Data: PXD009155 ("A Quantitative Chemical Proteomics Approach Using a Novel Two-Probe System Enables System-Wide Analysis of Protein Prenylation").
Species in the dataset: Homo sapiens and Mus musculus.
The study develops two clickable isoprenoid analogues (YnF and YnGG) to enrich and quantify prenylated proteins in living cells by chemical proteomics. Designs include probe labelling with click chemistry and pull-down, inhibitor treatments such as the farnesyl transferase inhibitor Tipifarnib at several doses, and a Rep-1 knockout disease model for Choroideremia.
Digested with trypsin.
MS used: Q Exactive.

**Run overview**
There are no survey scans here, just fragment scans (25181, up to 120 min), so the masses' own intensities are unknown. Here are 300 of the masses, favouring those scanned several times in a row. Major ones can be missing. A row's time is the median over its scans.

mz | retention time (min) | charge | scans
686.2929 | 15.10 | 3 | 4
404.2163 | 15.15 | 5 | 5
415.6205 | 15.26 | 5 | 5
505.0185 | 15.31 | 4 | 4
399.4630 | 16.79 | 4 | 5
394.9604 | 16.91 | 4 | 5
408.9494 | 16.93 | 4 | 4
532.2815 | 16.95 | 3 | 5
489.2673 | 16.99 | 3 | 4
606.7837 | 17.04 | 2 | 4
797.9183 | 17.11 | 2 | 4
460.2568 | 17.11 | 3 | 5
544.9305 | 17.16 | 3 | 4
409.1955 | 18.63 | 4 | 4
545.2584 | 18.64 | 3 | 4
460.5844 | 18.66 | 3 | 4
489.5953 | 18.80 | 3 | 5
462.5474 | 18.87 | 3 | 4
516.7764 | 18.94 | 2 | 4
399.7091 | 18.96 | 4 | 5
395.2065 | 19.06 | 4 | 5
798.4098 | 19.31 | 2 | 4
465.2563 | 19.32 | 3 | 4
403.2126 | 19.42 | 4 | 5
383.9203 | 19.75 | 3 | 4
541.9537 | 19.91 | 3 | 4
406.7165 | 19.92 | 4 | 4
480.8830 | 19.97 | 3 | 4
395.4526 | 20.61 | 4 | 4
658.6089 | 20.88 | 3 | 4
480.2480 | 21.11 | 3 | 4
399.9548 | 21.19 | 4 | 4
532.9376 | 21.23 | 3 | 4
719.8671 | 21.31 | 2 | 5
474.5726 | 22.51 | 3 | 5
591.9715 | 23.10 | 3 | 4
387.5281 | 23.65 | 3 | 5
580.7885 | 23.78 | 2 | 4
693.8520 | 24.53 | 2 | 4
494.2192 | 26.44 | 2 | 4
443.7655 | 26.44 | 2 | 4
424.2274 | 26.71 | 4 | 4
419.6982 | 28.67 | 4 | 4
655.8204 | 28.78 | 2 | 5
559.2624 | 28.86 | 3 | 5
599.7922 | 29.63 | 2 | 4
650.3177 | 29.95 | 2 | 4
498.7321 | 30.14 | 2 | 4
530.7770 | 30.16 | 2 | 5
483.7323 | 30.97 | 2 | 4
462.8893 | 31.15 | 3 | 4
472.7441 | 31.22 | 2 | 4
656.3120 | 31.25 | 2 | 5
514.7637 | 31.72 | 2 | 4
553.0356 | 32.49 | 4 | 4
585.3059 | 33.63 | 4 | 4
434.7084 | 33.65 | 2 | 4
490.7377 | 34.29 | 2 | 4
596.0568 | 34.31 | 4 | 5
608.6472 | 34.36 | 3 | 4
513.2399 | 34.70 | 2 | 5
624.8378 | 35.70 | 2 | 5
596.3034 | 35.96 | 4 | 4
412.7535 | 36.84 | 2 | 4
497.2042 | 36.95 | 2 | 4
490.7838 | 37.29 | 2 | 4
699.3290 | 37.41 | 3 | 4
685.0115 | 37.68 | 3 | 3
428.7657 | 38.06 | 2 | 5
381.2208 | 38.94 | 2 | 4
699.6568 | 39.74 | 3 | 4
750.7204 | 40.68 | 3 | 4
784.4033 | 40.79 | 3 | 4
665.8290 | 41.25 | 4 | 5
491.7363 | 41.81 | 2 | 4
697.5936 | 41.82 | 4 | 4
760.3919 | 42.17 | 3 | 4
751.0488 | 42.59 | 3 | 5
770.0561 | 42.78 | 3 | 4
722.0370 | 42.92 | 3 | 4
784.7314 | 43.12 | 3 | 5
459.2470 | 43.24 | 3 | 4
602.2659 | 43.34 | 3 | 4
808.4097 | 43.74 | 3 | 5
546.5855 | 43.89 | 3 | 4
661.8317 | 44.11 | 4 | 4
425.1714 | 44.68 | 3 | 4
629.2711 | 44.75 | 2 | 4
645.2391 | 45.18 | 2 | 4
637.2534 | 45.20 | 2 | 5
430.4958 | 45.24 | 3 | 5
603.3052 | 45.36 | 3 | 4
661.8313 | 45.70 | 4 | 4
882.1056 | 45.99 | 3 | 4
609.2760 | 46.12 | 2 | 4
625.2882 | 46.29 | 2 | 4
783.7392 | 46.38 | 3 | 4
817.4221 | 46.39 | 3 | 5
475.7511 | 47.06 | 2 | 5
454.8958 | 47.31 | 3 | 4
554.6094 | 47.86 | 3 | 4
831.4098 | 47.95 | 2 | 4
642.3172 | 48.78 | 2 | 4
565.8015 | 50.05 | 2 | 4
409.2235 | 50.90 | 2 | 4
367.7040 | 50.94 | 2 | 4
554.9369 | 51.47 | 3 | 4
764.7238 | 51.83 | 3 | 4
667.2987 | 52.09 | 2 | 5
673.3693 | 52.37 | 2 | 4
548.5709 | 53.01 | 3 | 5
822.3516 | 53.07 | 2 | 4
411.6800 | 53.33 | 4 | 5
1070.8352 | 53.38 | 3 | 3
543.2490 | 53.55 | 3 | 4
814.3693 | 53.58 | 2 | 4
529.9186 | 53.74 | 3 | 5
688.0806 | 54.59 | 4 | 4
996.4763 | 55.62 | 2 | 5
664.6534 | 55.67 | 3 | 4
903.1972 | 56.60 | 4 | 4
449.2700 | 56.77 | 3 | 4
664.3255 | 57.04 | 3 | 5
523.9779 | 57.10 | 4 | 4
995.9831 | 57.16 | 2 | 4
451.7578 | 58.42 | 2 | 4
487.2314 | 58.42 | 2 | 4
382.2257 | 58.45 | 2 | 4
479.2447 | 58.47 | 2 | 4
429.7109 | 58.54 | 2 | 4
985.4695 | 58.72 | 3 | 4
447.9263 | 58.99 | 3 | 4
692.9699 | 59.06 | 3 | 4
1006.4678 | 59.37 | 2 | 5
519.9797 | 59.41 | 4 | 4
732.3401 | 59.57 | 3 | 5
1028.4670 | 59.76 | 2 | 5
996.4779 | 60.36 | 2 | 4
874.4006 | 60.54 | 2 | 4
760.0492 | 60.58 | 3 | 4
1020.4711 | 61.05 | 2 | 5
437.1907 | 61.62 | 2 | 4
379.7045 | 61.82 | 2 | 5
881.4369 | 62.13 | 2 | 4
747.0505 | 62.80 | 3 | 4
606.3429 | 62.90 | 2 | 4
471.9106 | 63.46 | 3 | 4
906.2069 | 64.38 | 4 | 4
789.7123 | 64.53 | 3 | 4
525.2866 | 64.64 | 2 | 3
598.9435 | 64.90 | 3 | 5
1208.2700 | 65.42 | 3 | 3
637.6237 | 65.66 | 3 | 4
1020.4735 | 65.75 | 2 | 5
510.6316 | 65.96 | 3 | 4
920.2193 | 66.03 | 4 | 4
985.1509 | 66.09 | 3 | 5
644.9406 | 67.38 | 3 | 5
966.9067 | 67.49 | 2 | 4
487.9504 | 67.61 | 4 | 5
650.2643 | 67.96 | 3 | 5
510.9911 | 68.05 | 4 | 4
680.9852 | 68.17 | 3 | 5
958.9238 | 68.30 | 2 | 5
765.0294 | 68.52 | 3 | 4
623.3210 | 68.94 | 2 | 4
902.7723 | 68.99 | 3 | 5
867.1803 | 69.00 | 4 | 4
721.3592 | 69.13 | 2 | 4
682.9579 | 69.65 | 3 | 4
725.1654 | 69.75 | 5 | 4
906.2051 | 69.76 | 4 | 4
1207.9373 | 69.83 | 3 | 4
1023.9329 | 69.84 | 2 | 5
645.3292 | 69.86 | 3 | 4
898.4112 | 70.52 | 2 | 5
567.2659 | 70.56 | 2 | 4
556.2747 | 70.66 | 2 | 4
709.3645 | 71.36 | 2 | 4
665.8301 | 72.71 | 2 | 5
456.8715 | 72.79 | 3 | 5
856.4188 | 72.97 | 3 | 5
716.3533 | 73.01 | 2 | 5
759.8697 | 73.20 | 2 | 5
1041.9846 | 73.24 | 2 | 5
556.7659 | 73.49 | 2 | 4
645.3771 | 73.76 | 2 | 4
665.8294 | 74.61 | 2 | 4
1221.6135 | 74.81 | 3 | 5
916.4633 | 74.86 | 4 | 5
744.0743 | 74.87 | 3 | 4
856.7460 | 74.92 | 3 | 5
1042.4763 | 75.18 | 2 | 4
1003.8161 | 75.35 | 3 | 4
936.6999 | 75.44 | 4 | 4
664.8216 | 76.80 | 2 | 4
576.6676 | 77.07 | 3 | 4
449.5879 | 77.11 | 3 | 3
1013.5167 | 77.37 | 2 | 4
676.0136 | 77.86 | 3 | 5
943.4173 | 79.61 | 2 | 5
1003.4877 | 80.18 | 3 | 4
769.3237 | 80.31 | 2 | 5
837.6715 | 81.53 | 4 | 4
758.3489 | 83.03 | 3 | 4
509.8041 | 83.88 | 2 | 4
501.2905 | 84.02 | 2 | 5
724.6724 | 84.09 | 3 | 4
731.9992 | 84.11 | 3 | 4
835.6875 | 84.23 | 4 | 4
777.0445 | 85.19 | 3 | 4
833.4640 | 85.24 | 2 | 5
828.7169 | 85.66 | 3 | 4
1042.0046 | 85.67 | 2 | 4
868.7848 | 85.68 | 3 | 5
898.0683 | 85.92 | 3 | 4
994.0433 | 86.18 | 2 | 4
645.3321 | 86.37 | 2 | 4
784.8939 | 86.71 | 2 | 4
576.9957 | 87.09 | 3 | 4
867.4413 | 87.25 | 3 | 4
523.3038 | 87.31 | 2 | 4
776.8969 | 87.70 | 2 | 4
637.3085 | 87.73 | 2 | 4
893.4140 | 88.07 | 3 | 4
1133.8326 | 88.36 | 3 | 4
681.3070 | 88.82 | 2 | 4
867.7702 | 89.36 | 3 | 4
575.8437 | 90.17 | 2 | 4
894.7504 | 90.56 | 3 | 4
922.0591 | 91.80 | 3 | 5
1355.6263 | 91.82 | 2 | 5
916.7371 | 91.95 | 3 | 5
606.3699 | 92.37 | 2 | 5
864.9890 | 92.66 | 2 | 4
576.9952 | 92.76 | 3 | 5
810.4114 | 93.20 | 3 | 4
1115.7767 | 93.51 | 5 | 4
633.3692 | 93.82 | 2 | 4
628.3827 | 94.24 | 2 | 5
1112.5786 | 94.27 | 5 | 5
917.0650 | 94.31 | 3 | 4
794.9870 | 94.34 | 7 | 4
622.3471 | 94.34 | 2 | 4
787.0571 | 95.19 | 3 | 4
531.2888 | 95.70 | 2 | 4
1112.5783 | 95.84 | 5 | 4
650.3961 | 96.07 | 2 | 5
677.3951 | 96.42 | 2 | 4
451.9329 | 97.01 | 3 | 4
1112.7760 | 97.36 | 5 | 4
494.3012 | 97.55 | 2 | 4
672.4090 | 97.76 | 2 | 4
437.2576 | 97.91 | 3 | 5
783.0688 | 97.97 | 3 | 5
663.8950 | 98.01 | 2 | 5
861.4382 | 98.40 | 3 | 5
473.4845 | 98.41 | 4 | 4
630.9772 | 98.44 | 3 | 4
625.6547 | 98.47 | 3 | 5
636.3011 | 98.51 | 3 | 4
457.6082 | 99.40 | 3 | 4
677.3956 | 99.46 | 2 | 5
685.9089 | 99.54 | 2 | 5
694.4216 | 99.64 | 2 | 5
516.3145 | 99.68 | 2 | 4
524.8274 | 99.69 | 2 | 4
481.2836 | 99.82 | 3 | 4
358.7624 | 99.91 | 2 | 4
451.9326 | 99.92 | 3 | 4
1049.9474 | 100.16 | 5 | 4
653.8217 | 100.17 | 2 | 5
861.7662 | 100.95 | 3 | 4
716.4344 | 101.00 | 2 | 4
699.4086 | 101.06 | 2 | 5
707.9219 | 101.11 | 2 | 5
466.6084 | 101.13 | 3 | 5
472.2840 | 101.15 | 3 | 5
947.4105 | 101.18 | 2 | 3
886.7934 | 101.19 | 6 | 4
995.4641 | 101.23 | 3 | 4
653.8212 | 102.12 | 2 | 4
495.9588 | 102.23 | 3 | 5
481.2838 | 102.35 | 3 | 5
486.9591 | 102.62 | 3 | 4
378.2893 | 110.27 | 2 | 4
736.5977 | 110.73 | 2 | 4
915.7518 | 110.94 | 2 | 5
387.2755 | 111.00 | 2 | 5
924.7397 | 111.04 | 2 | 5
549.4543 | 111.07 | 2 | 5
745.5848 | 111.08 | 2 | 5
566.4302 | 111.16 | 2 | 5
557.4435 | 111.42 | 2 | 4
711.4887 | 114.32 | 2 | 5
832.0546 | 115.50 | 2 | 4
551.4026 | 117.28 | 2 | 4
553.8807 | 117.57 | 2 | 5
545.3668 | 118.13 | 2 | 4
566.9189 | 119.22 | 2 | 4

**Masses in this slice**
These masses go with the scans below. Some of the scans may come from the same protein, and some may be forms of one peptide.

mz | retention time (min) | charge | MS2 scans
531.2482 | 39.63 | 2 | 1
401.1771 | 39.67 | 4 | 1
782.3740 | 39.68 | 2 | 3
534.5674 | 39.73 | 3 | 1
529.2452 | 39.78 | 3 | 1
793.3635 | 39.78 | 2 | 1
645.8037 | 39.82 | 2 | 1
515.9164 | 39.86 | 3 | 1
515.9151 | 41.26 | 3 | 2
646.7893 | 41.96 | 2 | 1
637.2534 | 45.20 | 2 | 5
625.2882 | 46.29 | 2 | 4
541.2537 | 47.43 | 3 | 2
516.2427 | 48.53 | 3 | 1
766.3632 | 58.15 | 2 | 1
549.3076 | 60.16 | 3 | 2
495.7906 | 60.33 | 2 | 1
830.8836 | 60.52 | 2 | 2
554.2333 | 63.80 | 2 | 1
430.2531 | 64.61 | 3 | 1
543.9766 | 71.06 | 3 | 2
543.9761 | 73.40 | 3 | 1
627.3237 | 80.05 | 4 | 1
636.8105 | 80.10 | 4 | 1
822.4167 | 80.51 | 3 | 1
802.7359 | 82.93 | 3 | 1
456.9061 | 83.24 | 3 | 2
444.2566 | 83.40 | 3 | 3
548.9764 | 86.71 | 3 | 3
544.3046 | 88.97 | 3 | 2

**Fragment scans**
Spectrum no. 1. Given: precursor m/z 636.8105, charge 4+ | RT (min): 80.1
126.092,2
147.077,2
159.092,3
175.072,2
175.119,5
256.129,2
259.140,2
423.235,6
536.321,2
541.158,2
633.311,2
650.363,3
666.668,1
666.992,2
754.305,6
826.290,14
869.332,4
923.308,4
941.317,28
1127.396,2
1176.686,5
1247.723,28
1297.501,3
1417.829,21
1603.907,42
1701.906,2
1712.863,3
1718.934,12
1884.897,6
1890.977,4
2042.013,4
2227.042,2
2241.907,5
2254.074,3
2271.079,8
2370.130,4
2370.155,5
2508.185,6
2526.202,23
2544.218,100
Assignment: no reliable match

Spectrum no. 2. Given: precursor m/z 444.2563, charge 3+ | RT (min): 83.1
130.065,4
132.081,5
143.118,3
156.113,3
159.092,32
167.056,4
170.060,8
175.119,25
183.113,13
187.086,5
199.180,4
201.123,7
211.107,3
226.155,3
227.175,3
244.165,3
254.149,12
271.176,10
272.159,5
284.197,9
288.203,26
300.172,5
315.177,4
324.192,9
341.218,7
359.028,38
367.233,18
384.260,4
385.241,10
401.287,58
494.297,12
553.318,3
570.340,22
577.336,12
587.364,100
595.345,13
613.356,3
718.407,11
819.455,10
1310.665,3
Assignment: EVLK(+42.01)TMWLLR (prob. 90%)
Fragment matches: 587.364 y4; 401.287 y3; 159.092 Imm-W; 288.203 y2; 175.119 y1; 570.340 y4-17; 367.233 internal LK(+42.01)T-18; 595.345 b5-18; 254.149 internal K(+42.01)T-18; 494.297 b4-18; 718.407 y5; 819.455 y6; 271.176 y2-17; 385.241 internal LK(+42.01)T; 284.197 internal LK(+42.01); 324.192 b3-18; 201.123 a2; 272.159 internal K(+42.01)T; 300.172 internal WL; 199.180 internal LL-28; 384.260 y3-17; 143.118 Imm-K(ac); 613.356 b5; 227.175 internal LL; 244.165 internal K(+42.01)T-28; 211.107 b2-18

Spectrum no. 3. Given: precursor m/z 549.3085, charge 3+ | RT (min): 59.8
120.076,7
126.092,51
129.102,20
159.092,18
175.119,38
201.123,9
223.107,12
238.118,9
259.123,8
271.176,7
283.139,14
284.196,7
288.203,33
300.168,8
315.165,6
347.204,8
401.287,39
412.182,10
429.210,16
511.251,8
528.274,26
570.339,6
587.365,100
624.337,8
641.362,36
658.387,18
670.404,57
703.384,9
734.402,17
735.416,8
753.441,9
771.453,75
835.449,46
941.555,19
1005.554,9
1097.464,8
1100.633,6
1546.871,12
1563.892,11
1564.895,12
Compared with scan 2, this peptide measures about 315.16 Da heavier. Recurring here: that scan's y1, y2, y3 and y4.
Assignment: NGKEVLK(+42.01)TM(+15.99)WLLR (prob. 90%)
Fragment matches: 587.365 y4; 771.453 y6-64; 670.404 y5-64; 126.092 Imm-K(ac)-17; 835.449 y6; 401.287 y3; 175.119 y1; 641.362 b6; 288.203 y2; 528.274 b5; 941.555 y7-64; 159.092 Imm-W; 734.402 y5; 429.210 b4; 283.139 b3-17; 412.182 b4-17; 1005.554 y7; 300.168 b3; 624.337 b6-17; 511.251 b5-17; 271.176 y2-17; 284.196 internal LK(+42.01); 570.339 y4-17; 315.165 internal GKE; 1100.633 y8-18

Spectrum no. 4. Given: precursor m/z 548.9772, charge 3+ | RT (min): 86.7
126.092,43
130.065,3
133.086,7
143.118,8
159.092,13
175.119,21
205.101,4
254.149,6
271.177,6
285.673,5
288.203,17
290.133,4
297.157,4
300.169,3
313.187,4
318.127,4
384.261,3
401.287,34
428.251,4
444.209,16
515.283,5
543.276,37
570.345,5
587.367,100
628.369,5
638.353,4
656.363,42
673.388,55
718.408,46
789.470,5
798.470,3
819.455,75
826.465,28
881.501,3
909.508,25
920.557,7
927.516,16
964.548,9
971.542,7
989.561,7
Compared with scan 3, this peptide measures about 0.99 Da lighter. Recurring here: scan 3's b3, y1, y2, y3 and y4.
Assignment: NGKEVLK(+57.02)TMWLLR (prob. 50%); NGKE(+57.02)VLKTMWLLR (prob. 20%)
Fragment matches (best match): 587.367 y4; 819.455 y6; 673.388 y10^2; 718.408 y5; 401.287 y3; 909.508 b8-18; 175.119 y1; 288.203 y2; 159.092 Imm-W; 271.177 y2-17; 570.345 y4-17; 285.673 y4-17^2; 318.127 internal MW; 290.133 internal MW-28; 300.169 b3; 384.261 y3-17

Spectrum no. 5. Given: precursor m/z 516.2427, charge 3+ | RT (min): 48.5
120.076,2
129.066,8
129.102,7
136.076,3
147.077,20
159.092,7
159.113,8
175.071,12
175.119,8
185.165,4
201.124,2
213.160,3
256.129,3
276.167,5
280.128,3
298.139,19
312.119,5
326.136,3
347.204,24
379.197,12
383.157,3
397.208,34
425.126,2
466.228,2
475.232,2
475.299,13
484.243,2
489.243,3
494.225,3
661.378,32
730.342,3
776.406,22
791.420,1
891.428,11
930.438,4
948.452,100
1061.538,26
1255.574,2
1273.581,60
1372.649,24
Assignment: SSVN(-17.03)DIGDDWKATR (prob. 75%)
Fragment matches: 948.452 y8; 1273.581 y11; 661.378 y5; 1061.538 y9; 1372.649 y12; 347.204 y3; 776.406 y6; 147.077 a2; 475.299 y4; 175.071 b2; 891.428 y7; 175.119 y1; 159.092 Imm-W; 276.167 y2; 312.119 internal VN(-17.03)D; 930.438 y8-18; 383.157 internal N(-17.03)DIG; 326.136 internal N(-17.03)DI; 730.342 y13^2; 256.129 b3-18; 1255.574 y11-18

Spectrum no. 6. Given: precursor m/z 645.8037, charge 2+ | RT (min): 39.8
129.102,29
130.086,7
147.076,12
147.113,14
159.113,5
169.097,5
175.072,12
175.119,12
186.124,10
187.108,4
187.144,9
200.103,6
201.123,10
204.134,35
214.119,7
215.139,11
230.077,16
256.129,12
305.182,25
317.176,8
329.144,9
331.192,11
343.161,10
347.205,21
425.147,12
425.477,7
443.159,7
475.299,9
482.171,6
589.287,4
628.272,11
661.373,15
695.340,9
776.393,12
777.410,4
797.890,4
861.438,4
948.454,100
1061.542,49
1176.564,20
Assignment: NDIGDDWKATR (prob. 90%)
Fragment matches: 948.454 y8; 1061.542 y9; 347.205 y3; 1176.564 y10; 230.077 b2; 661.373 y5; 175.119 y1; 331.192 y5^2; 343.161 b3; 475.299 y4

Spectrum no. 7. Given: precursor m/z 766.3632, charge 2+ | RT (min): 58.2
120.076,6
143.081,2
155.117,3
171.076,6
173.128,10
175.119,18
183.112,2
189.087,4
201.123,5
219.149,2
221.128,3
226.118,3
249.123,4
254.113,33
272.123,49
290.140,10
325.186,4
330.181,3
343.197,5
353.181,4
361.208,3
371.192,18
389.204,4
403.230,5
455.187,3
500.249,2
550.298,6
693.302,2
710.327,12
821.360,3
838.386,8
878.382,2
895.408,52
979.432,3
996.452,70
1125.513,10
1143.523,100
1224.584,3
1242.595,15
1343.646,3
Assignment: STTVFTGQC(+57.02)FIDR (prob. 99%)
Fragment matches: 1143.523 y9; 996.452 y8; 895.408 y7; 272.123 b3-18; 175.119 y1; 371.192 b4-18; 710.327 y5; 1125.513 y9-18; 173.128 internal TV-28; 838.386 y6; 171.076 b2-18; 550.298 y4; 201.123 internal TV; 403.230 y3; 389.204 b4; 249.123 internal FT; 189.087 b2; 1343.646 y11; 979.432 y8-17; 361.208 a4; 821.360 y6-17; 221.128 internal FT-28; 878.382 y7-17; 693.302 y5-17; 183.112 internal TV-18

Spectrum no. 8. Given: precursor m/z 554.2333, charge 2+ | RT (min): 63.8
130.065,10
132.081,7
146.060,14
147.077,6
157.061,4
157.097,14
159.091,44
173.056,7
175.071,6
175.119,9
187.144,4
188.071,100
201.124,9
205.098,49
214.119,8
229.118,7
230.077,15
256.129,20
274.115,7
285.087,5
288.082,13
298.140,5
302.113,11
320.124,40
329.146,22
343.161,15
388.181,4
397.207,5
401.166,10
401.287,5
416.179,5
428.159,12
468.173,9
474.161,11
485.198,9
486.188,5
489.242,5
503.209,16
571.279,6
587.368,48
Assignment: SSVNDIGDDW (prob. 99%)
Fragment matches: 205.098 y1; 159.091 Imm-W; 320.124 y2; 329.146 internal VND; 256.129 b3-18; 503.209 b5; 343.161 internal NDI; 288.082 internal GDD; 302.113 y2-18; 474.161 y4-18; 401.166 internal DIGD; 485.198 b5-18; 175.071 b2; 147.077 a2; 486.188 b5-17; 416.179 internal SVND; 157.061 b2-18; 388.181 b4

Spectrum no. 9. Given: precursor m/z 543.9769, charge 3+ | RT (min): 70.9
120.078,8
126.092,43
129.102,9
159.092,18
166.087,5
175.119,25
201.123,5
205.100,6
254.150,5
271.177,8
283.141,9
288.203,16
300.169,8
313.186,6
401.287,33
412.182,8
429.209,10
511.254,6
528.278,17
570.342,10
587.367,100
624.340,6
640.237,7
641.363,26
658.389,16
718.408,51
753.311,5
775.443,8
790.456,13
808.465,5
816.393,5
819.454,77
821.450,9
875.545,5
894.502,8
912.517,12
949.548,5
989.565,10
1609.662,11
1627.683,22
Against scan 3, the neutral mass is about 15.99 Da lighter. Shared peaks include that scan's b3, b4, b5, b6, y1, y2, y3 and y4. Shifted by that mass: that scan's y5 to 718.408, y6 to 819.454, y7 to 989.565.
Assignment: NGKEVLK(+42.01)TMWLLR (prob. 90%)
Fragment matches: 587.367 y4; 819.454 y6; 718.408 y5; 126.092 Imm-K(ac)-17; 401.287 y3; 641.363 b6; 175.119 y1; 159.092 Imm-W; 528.278 b5; 288.203 y2; 912.517 b8; 429.209 b4; 989.565 y7; 570.342 y4-17; 283.141 b3-17; 271.177 y2-17; 300.169 b3; 894.502 b8-18; 412.182 b4-17; 511.254 b5-17; 624.340 b6-17

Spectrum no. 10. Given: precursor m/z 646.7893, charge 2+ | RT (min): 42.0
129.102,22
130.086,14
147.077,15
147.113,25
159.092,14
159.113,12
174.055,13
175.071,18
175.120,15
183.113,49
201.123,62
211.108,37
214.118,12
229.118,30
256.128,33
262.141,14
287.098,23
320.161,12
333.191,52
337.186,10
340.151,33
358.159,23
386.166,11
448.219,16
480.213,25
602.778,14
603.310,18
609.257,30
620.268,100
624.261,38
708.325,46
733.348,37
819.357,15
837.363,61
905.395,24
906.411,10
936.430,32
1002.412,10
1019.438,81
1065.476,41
Assignment: SSVND(+57.02)IGDDWK (prob. 90%)
Fragment matches: 620.268 y5; 1019.438 y8; 333.191 y2; 733.348 y6; 256.128 b3-18; 147.113 y1; 905.395 y7; 129.102 y1-18; 175.071 b2; 448.219 y3; 147.077 a2; 159.092 Imm-W; 130.086 y1-17; 386.166 internal VND(+57.02); 1002.412 y8-17

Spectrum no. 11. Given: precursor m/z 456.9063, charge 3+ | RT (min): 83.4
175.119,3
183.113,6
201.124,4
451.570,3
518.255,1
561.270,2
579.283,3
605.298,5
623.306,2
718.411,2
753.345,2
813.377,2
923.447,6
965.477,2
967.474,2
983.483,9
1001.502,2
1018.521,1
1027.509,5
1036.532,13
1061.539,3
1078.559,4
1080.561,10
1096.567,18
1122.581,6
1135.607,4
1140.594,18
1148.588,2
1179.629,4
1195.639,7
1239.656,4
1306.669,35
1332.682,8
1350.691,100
Assignment: EVLKT(+79.97)MWLLR (prob. 40%)
Fragment matches: 1140.594 y8; 1122.581 y8-18; 1027.509 y7; 201.124 a2; 1239.656 y9; 175.119 y1; 718.411 y5

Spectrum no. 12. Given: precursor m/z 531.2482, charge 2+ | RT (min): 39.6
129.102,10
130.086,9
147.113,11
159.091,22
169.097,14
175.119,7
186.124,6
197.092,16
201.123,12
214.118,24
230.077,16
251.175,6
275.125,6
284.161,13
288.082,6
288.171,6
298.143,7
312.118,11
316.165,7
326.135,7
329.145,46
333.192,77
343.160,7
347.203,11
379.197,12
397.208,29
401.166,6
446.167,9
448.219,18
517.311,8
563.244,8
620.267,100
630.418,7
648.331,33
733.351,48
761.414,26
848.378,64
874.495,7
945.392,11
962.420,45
Against scan 10, the neutral mass is about 231.08 Da lighter. Recurring here: scan 10's y1, y2, y3, y5 and y6.
Assignment: VNDIGDDWK (prob. 99%)
Fragment matches: 620.267 y5; 333.192 y2; 848.378 y7; 733.351 y6; 329.145 b3; 962.420 y8; 214.118 b2; 159.091 Imm-W; 448.219 y3; 230.077 internal ND; 197.092 b2-17; 147.113 y1; 945.392 y8-17; 312.118 b3-17; 129.102 y1-18; 130.086 y1-17; 563.244 y4; 316.165 y2-17; 343.160 internal NDI; 186.124 a2; 401.166 internal DIGD; 288.082 internal GDD

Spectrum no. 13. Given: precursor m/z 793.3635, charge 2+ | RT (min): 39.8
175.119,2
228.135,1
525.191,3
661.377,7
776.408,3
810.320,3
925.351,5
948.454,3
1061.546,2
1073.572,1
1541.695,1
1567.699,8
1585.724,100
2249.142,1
Assignment: SSVNDIGDDWKATR with a sodium ion in place of a proton (+21.982 Da) (unlocalised) (prob. 40%)
Fragment matches: 1585.724 prec; 661.377 y5; 925.351 b9; 525.191 b5; 810.320 b8; 776.408 y6; 948.454 y8; 1061.546 y9; 175.119 y1

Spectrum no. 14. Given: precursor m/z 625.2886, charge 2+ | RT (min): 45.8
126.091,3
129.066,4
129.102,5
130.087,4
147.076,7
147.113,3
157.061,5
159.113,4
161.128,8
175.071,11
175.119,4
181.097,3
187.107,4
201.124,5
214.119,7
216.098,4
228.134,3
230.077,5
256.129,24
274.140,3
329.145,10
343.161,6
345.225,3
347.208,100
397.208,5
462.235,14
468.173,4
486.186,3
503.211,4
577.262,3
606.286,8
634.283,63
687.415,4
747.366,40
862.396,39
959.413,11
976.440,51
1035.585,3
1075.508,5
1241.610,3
Assignment: none found

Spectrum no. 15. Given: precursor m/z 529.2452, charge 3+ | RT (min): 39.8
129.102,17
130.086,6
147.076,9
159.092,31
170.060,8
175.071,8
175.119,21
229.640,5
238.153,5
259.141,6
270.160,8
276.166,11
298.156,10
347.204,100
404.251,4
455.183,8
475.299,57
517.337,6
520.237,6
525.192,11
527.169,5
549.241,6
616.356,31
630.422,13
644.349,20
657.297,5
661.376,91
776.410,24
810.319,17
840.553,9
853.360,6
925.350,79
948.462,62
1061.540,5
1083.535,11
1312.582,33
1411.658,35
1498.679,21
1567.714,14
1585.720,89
Against scan 6, this peptide measures about 295.12 Da heavier. Recurring here: that scan's y1, y3, y4, y5, y8 and y9. Shifted by that mass: that scan's b2 to 525.192 (b5 here).
Assignment: SSVNDIGDDWKATR and a sodium ion in place of a proton (+21.982 Da), position not fixed by the fragments (prob. 90%)
Fragment matches: 347.204 y3; 661.376 y5; 1585.720 prec; 925.350 b9; 948.462 y8; 475.299 y4; 1411.658 y12; 1312.582 y11; 159.092 Imm-W; 776.410 y6; 1498.679 y13; 175.119 y1; 644.349 y5-17; 810.319 b8; 276.166 y2; 525.192 b5; 147.076 a2; 175.071 b2; 259.141 y2-17; 238.153 y4^2; 229.640 y4-17^2; 1061.540 y9

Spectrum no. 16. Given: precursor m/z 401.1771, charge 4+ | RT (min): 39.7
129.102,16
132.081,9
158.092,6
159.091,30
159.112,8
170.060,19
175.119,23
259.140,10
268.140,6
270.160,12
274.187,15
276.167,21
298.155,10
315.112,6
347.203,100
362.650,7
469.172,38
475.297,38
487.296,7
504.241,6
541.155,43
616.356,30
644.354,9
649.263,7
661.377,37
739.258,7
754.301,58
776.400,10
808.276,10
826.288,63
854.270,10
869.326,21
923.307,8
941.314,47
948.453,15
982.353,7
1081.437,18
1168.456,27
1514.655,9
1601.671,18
Compared with scan 15, this peptide measures about 15.97 Da heavier. The peaks in common include scan 15's y1, y2, y3, y4, y5, y6 and y8. Moved by the same mass: scan 15's b5 to 541.155, b8 to 826.288, b9 to 941.314, y13 to 1514.655.
Assignment: SSVNDIGDDWKATR + a calcium ion in place of two protons (+37.947 Da) (site open) (prob. 90%)
Fragment matches: 347.203 y3; 826.288 b8; 941.314 b9; 541.155 b5; 475.297 y4; 661.377 y5; 159.091 Imm-W; 175.119 y1; 276.167 y2; 948.453 y8; 808.276 b8-18; 259.140 y2-17; 776.400 y6; 1514.655 y13; 644.354 y5-17; 923.307 b9-18; 158.092 y1-17

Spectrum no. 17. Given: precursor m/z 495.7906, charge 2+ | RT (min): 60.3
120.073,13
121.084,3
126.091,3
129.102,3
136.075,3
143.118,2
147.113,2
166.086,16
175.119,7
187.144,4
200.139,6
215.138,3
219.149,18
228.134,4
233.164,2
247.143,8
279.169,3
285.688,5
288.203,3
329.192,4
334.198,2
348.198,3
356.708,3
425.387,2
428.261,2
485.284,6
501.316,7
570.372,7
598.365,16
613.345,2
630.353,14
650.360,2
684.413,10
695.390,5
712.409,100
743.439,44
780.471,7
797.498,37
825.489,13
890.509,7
Assignment: ATRVGINIF (prob. 99%)
Fragment matches: 712.409 b7; 797.498 a8; 166.086 y1; 598.365 b6; 825.489 b8; 684.413 a7; 570.372 a6; 485.284 b5; 200.139 internal IN-28; 228.134 internal IN; 329.192 b3; 279.169 y2; 356.708 b7^2; 348.198 b7-17^2; 428.261 b4

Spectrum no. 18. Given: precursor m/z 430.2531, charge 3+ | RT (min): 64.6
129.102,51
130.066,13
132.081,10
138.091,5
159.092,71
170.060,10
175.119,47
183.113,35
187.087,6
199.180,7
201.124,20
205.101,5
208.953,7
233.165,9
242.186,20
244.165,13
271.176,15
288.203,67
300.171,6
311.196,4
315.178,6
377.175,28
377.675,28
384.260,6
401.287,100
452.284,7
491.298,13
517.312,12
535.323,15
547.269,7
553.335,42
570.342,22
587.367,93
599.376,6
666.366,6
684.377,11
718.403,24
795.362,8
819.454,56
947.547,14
Against scan 2, this peptide measures about 42.01 Da lighter. The peaks in common include scan 2's y1, y2, y3, y4, y5 and y6.
Assignment: EVLKTMWLLR (prob. 99%)
Fragment matches: 401.287 y3; 587.367 y4; 159.092 Imm-W; 288.203 y2; 819.454 y6; 175.119 y1; 553.335 b5-18; 718.403 y5; 570.342 y4-17; 242.186 internal LK; 201.124 a2; 271.176 y2-17; 947.547 y7; 684.377 b6-18; 547.269 internal KTMW; 452.284 b4-18; 300.171 internal WL; 384.260 y3-17

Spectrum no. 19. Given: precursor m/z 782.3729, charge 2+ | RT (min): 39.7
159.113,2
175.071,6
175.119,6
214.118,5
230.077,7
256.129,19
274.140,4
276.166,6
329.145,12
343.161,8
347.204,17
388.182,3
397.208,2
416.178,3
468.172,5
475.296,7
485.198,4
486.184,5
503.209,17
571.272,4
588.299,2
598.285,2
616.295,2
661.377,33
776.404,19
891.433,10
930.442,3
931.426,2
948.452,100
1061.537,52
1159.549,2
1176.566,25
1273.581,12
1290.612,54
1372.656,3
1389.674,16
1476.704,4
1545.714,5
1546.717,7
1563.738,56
Relative to scan 15, the neutral mass is about 21.98 Da lighter. Recurring here: that scan's y1, y2, y3, y4, y5, y6, y8 and y9. Shifted by that mass: scan 15's b5 to 503.209, y11 to 1290.612, y12 to 1389.674, y13 to 1476.704.
Assignment: SSVNDIGDDWKATR (prob. 99%)
Fragment matches: 948.452 y8; 1563.738 prec; 1290.612 y11; 1061.537 y9; 661.377 y5; 1176.566 y10; 256.129 b3-18; 776.404 y6; 503.209 b5; 347.204 y3; 1389.674 y12; 329.145 internal VND; 1273.581 y11-17; 891.433 y7; 343.161 internal NDI; 475.296 y4; 230.077 internal ND; 175.071 b2; 276.166 y2; 175.119 y1; 486.184 b5-17; 214.118 internal VN; 1476.704 y13; 485.198 b5-18; 274.140 b3; 388.182 b4; 416.178 internal SVND; 930.442 y8-18; 1372.656 y12-17; 598.285 b6-18; 931.426 y8-17; 588.299 a6; 616.295 b6

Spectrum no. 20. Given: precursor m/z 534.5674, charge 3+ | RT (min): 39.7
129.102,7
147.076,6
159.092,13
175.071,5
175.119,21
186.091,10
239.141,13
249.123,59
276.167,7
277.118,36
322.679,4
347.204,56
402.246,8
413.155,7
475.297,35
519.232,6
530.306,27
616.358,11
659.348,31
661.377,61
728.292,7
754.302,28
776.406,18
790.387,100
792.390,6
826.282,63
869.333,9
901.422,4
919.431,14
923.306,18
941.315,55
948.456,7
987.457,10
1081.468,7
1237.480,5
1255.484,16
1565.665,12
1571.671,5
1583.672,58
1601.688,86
Same neutral mass as scan 16, at another charge and at about the same time. The peaks in common include that scan's b9, y1, y2, y3, y4, y5, y6 and y8.
Assignment: SSVNDIGDDWKATR with a calcium ion in place of two protons (+37.947 Da); the site is not settled (prob. 90%)
Fragment matches: 1601.688 prec; 826.282 b8; 661.377 y5; 347.204 y3; 941.315 b9; 475.297 y4; 175.119 y1; 923.306 b9-18; 776.406 y6; 1255.484 b11; 159.092 Imm-W; 948.456 y8; 276.167 y2; 147.076 a2; 175.071 b2; 1237.480 b11-18; 322.679 y5-17^2

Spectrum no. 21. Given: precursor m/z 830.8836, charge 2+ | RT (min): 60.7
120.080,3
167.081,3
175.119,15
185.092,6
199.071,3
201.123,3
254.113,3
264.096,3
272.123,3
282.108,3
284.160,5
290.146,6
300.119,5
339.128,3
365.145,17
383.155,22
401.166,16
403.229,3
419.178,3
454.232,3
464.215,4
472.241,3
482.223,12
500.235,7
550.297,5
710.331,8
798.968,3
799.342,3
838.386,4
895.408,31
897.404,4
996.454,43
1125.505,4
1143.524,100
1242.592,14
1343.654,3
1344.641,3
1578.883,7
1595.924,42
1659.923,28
Compared with scan 7, this peptide measures about 129.04 Da heavier. Shared peaks include scan 7's y1, y3, y4, y5, y6, y7, y8 and y9.
Assignment: ESTTVFTGQC(+57.02)FIDR (prob. 99%)
Fragment matches: 1143.524 y9; 996.454 y8; 895.408 y7; 401.166 b4-18; 175.119 y1; 1242.592 y10; 710.331 y5; 500.235 b5-18; 290.146 y2; 300.119 b3-18; 550.297 y4; 838.386 y6; 1125.505 y9-18; 199.071 b2-18; 120.080 Imm-F; 201.123 internal TV; 419.178 b4; 403.229 y3

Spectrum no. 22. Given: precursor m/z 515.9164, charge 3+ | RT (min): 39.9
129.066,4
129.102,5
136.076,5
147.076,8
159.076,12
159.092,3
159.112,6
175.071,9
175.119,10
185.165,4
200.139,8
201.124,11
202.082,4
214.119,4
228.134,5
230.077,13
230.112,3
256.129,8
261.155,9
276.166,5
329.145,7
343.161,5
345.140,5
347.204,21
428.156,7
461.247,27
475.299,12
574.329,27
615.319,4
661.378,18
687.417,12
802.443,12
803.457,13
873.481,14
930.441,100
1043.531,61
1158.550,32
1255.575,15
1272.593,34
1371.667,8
Assignment: SSVNDIGD(-18.01)DWKATR (prob. 50%); SSVNDIGDD(-18.01)WKATR (prob. 40%)
Fragment matches (best match): 930.441 y8; 1043.531 y9; 1272.593 y11; 1158.550 y10; 347.204 y3; 661.378 y5; 1255.575 y11-17; 230.077 internal ND; 475.299 y4; 175.119 y1; 175.071 b2; 200.139 internal KA; 256.129 b3-18; 147.076 a2; 1371.667 y12; 329.145 internal VND; 276.166 y2; 343.161 internal NDI; 214.119 internal VN; 202.082 internal ND-28; 159.092 Imm-W

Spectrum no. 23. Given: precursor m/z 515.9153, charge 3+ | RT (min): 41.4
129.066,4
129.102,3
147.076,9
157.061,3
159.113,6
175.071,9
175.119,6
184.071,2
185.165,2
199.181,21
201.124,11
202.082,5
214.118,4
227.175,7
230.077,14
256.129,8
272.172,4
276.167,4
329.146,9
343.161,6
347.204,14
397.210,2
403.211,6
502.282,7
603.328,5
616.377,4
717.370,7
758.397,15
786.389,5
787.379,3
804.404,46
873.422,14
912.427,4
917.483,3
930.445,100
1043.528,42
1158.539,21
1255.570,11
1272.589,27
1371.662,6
Relative to scan 19, this peptide measures about 18.01 Da lighter. Shared peaks include scan 19's b2, y1, y2 and y3. Shifted by that mass: that scan's y6 to 758.397, y7 to 873.422, y8 to 930.445, y9 to 1043.528, y11 to 1272.589.
Assignment: SSVNDIGDD(-18.01)WKATR (prob. 80%)
Fragment matches: 930.445 y8; 1043.528 y9; 1272.589 y11; 758.397 y6; 230.077 internal ND; 347.204 y3; 873.422 y7; 1255.570 y11-17; 147.076 a2; 329.146 internal VND; 175.071 b2; 256.129 b3-18; 343.161 internal NDI; 175.119 y1; 1371.662 y12; 202.082 internal ND-28; 276.167 y2; 214.118 internal VN; 912.427 y8-18; 157.061 b2-18

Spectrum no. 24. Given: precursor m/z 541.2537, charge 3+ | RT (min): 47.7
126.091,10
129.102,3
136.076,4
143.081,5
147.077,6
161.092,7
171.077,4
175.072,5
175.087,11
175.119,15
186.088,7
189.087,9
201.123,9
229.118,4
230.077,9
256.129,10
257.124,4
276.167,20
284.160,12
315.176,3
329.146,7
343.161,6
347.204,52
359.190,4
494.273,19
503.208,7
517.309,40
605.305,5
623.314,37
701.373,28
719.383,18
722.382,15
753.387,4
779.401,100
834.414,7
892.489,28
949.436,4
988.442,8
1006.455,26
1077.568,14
Compared with scan 19, this peptide measures about 58.01 Da heavier. Shared peaks include scan 19's b2, b5, y1, y2 and y3. Shifted by that mass: that scan's y5 to 719.383, y6 to 834.414, y7 to 949.436, y8 to 1006.455.
Assignment: SSVNDIGDDWK(+58.01)ATR (prob. 75%)
Fragment matches: 347.204 y3; 701.373 y5-18; 1006.455 y8; 276.167 y2; 719.383 y5; 175.119 y1; 256.129 b3-18; 988.442 y8-18; 329.146 internal VND; 503.208 b5; 834.414 y6; 147.077 a2; 343.161 internal NDI; 175.072 b2; 949.436 y7; 359.190 internal K(+58.01)AT

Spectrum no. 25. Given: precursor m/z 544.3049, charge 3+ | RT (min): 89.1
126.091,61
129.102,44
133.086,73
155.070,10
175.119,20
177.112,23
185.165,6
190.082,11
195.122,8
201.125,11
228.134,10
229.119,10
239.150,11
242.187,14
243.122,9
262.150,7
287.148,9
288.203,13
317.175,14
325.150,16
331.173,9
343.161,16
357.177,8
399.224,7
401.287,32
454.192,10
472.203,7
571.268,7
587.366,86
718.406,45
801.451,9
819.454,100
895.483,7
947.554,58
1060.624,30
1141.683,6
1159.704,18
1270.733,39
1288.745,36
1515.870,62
Compared with scan 9, this peptide measures about 0.98 Da heavier. Recurring here: that scan's y1, y2, y3, y4, y5 and y6.
Assignment: NGK(+43.01)EVLKTMWLLR (prob. 90%)
Fragment matches: 819.454 y6; 587.366 y4; 947.554 y7; 718.406 y5; 1270.733 y10-18; 1288.745 y10; 401.287 y3; 1060.624 y8; 175.119 y1; 1159.704 y9; 242.187 internal LK; 288.203 y2; 201.125 internal EV-28; 229.119 internal EV; 801.451 y6-18; 1141.683 y9-18

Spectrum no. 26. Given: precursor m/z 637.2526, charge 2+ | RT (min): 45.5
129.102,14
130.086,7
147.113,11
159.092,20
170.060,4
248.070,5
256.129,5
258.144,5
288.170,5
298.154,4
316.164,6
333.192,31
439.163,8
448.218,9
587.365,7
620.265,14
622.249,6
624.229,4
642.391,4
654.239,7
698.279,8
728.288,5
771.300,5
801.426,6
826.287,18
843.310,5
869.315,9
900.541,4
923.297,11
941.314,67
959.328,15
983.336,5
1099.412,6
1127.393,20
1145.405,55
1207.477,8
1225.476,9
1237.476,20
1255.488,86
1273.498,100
Assignment: SSVNDIGDDWK + a calcium ion in place of two protons (+37.947 Da) (site open) (prob. 40%)
Fragment matches: 1273.498 prec; 941.314 b9; 333.192 y2; 1127.393 b10; 159.092 Imm-W; 826.287 b8; 129.102 y1-18; 620.265 y5; 923.297 b9-18; 147.113 y1; 448.218 y3; 130.086 y1-17; 654.239 b6; 316.164 y2-17; 983.336 y8-17; 256.129 b3-18

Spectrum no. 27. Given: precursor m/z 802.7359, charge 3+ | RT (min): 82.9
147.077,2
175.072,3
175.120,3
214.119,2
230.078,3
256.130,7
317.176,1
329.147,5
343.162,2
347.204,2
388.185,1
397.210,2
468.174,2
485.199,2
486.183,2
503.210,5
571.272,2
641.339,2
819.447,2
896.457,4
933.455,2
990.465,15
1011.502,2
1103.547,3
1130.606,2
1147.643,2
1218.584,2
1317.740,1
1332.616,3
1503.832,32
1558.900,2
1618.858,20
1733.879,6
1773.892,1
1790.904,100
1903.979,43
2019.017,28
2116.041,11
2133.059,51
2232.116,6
Assignment: TMWLLRSSVNDIGDDWK(+42.01)ATR (prob. 30%)
Fragment matches: 990.465 y8; 2232.116 b19; 1103.547 y9; 1332.616 y11; 175.120 y1; 1218.584 y10; 933.455 y7; 347.204 y3

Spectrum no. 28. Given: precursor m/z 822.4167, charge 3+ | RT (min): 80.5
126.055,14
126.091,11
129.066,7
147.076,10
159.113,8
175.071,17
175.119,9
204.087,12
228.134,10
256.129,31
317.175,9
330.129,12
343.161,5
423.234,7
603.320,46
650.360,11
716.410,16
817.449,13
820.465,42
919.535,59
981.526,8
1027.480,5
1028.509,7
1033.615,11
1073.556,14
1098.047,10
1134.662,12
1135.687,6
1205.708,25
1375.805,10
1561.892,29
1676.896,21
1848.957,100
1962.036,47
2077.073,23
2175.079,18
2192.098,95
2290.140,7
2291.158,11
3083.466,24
Compared with scan 19, this peptide measures about 901.50 Da heavier. Recurring here: scan 19's b2 and y1. Moved by the same mass: that scan's y11 to 2192.098 (y19 here).
Assignment: SSVN(+0.98)DIGDDWKATRVGINIFTR (prob. 95%)
Fragment matches: 1848.957 y16; 2192.098 y19; 919.535 y8; 1962.036 y17; 820.465 y7; 256.129 b3-18; 1561.892 y13; 2077.073 y18; 1676.896 y14; 2175.079 y19-17; 175.071 b2; 330.129 internal VN(+0.98)D; 650.360 y5; 1375.805 y12; 147.076 a2; 228.134 internal IN; 317.175 y5-17^2; 175.119 y1; 981.526 y17^2; 423.234 y3

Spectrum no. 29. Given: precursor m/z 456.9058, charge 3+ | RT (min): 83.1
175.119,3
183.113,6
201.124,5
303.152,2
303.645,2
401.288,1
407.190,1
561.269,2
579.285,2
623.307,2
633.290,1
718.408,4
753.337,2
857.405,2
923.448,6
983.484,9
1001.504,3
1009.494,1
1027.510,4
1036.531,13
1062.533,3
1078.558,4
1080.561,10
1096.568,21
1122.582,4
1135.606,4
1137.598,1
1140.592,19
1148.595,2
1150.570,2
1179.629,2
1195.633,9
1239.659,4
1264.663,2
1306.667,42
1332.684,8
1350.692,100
Against scan 18, this peptide measures about 79.96 Da heavier. Shared peaks include scan 18's y1, y3 and y5. Shifted by that mass: that scan's y7 to 1027.510.
Assignment: EVLKT(+79.97)MWLLR (prob. 55%)
Fragment matches: 1140.592 y8; 201.124 a2; 1122.582 y8-18; 1027.510 y7; 1239.659 y9; 718.408 y5; 175.119 y1; 401.288 y3; 1009.494 y7-18; 633.290 b5-18

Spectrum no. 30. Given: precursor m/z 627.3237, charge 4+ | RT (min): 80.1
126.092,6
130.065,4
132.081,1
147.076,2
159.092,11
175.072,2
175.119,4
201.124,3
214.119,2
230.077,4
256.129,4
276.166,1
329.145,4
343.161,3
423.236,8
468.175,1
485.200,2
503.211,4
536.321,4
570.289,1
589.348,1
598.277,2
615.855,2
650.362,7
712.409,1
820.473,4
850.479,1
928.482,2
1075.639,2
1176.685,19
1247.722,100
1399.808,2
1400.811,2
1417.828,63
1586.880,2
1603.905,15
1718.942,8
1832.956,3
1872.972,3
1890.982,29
Relative to scan 28, the neutral mass is about 41.04 Da heavier. The peaks in common include that scan's b2, y1, y3, y5 and y7.
Assignment: SSVNDIGDDWK(+42.01)ATRVGINIFTR (prob. 80%)
Fragment matches: 1247.722 y11; 1417.828 y12; 1890.982 y16; 1176.685 y10; 1603.905 y13; 159.092 Imm-W; 423.236 y3; 1718.942 y14; 650.362 y5; 126.092 Imm-K(ac)-17; 256.129 b3-18; 820.473 y7; 503.211 b5; 329.145 internal VND; 175.119 y1; 536.321 y4; 230.077 internal ND; 1872.972 y16-18; 343.161 internal NDI; 175.072 b2; 1400.811 y12-17; 1075.639 y9; 598.277 b6-18; 1586.880 y13-17; 615.855 y11-17^2; 1399.808 y12-18; 214.119 internal VN; 147.076 a2; 485.200 b5-18; 276.166 y2

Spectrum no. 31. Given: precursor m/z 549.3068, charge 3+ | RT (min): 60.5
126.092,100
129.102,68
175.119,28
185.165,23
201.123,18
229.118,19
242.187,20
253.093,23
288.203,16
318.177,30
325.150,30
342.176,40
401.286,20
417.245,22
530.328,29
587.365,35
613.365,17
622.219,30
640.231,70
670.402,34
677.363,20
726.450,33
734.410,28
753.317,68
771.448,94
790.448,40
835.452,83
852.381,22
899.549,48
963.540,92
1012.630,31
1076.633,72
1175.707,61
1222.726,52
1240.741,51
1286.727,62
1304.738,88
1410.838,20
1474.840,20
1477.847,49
The same precursor as scan 3. A modification may sit on another residue here, which would move the fragments between the two sites. Recurring here: that scan's y1, y2, y3, y4, y5 and y6.
Assignment: NGK(+42.01)EVLKTM(+15.99)WLLR (prob. 85%)
Fragment matches: 126.092 Imm-K(ac)-17; 771.448 y6-64; 963.540 y7; 1304.738 y10; 835.452 y6; 1076.633 y8; 1286.727 y10-18; 1175.707 y9; 1240.741 y10-64; 899.549 y7-64; 342.176 b3; 587.365 y4; 670.402 y5-64; 1012.630 y8-64; 325.150 b3-17; 734.410 y5; 175.119 y1; 401.286 y3; 1410.838 y11-64; 1474.840 y11; 288.203 y2

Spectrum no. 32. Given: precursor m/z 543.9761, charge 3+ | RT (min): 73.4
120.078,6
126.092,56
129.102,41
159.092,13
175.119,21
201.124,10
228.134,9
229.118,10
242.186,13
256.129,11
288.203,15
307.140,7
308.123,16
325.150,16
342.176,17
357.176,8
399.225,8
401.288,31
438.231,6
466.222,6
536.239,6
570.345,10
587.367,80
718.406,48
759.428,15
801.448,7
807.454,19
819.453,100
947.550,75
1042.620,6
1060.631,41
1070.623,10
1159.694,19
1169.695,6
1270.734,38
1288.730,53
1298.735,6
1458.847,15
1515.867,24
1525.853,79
Same precursor as scan 9, but 3 min later. A modification may sit on another residue here, which would move the fragments between the two sites. Shared peaks include that scan's y1, y2, y3, y4, y5 and y6.
Assignment: NGK(+42.01)EVLKTMWLLR (prob. 85%)
Fragment matches: 819.453 y6; 587.367 y4; 947.550 y7; 126.092 Imm-K(ac)-17; 1288.730 y10; 718.406 y5; 1060.631 y8; 1270.734 y10-18; 401.288 y3; 1515.867 y12; 175.119 y1; 1159.694 y9; 342.176 b3; 325.150 b3-17; 288.203 y2; 1458.847 y11; 159.092 Imm-W; 242.186 internal LK; 201.124 internal EV-28; 570.345 y4-17; 229.118 internal EV; 228.134 internal GK(+42.01); 357.176 internal GK(+42.01)E; 399.225 internal K(+42.01)EV; 801.448 y6-18; 1042.620 y8-18

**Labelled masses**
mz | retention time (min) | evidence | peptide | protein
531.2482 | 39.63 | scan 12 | VNDIGDDWK | AVD of Gallus gallus, a contaminant
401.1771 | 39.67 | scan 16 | SSVNDIGDDWKATR with a calcium ion in place of two protons (+37.947 Da) (unlocalised) | AVD of Gallus gallus, a contaminant
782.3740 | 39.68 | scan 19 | SSVNDIGDDWKATR | AVD of Gallus gallus, a contaminant
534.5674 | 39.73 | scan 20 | SSVNDIGDDWKATR and a calcium ion in place of two protons (+37.947 Da), position not fixed by the fragments | AVD of Gallus gallus, a contaminant
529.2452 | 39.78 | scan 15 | SSVNDIGDDWKATR and a sodium ion in place of a proton (+21.982 Da), position not fixed by the fragments | AVD of Gallus gallus, a contaminant
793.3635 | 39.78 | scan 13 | SSVNDIGDDWKATR with a sodium ion in place of a proton (+21.982 Da); the site is not settled (only a guess) | AVD of Gallus gallus, a contaminant, if the peptide is right
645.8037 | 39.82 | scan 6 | NDIGDDWKATR | AVD of Gallus gallus, a contaminant
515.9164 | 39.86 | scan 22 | SSVNDIGD(-18.01)DWKATR (site uncertain) | AVD of Gallus gallus, a contaminant
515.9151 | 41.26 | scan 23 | SSVNDIGDD(-18.01)WKATR (uncertain) | AVD of Gallus gallus, a contaminant, if the peptide is right
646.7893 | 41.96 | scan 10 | SSVND(+57.02)IGDDWK | AVD of Gallus gallus, a contaminant
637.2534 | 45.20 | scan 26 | SSVNDIGDDWK plus a calcium ion in place of two protons (+37.947 Da), site not determined (only a guess) | AVD of Gallus gallus, a contaminant, if the peptide is right
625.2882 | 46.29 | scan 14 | unassigned | -
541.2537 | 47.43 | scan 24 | SSVNDIGDDWK(+58.01)ATR (uncertain) | AVD of Gallus gallus, a contaminant, if the peptide is right
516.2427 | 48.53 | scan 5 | SSVN(-17.03)DIGDDWKATR (uncertain) | AVD of Gallus gallus, a contaminant, if the peptide is right
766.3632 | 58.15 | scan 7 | STTVFTGQC(+57.02)FIDR | AVD of Gallus gallus, a contaminant
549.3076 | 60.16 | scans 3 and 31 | NGKEVLK(+42.01)TM(+15.99)WLLR | AVD of Gallus gallus, a contaminant
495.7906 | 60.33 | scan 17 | ATRVGINIF | AVD of Gallus gallus, a contaminant
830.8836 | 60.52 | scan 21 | ESTTVFTGQC(+57.02)FIDR | AVD of Gallus gallus, a contaminant
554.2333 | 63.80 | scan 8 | SSVNDIGDDW | AVD of Gallus gallus, a contaminant
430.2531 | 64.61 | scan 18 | EVLKTMWLLR | AVD of Gallus gallus, a contaminant
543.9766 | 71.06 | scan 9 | NGKEVLK(+42.01)TMWLLR | AVD of Gallus gallus, a contaminant
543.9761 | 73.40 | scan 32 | NGK(+42.01)EVLKTMWLLR | AVD of Gallus gallus, a contaminant
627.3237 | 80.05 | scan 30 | SSVNDIGDDWK(+42.01)ATRVGINIFTR (uncertain) | AVD of Gallus gallus, a contaminant, if the peptide is right
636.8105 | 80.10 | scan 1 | unassigned | -
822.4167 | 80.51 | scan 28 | SSVN(+0.98)DIGDDWKATRVGINIFTR | AVD of Gallus gallus, a contaminant
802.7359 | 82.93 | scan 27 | TMWLLRSSVNDIGDDWK(+42.01)ATR (only a guess) | AVD of Gallus gallus, a contaminant, if the peptide is right
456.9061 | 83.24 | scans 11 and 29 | EVLKT(+79.97)MWLLR (uncertain) | AVD of Gallus gallus, a contaminant, if the peptide is right
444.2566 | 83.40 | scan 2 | EVLK(+42.01)TMWLLR | AVD of Gallus gallus, a contaminant
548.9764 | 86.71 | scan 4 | NGKEVLK(+57.02)TMWLLR (uncertain) | AVD of Gallus gallus, a contaminant, if the peptide is right
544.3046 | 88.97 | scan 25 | NGK(+43.01)EVLKTMWLLR | AVD of Gallus gallus, a contaminant

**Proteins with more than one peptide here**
- Scans 2, 3, 6, 7, 8, 9, 10, 12, 15, 16, 17, 18, 19, 20, 21, 22, 25, 28, 31 and 32: 11 peptides of Avidin (AVD, P02701, Gallus gallus), a common contaminant. These scans cover residues 98-146 of its 152 residues. Scans 4, 5, 11, 13, 23, 24, 26, 27, 29 and 30 may belong here too.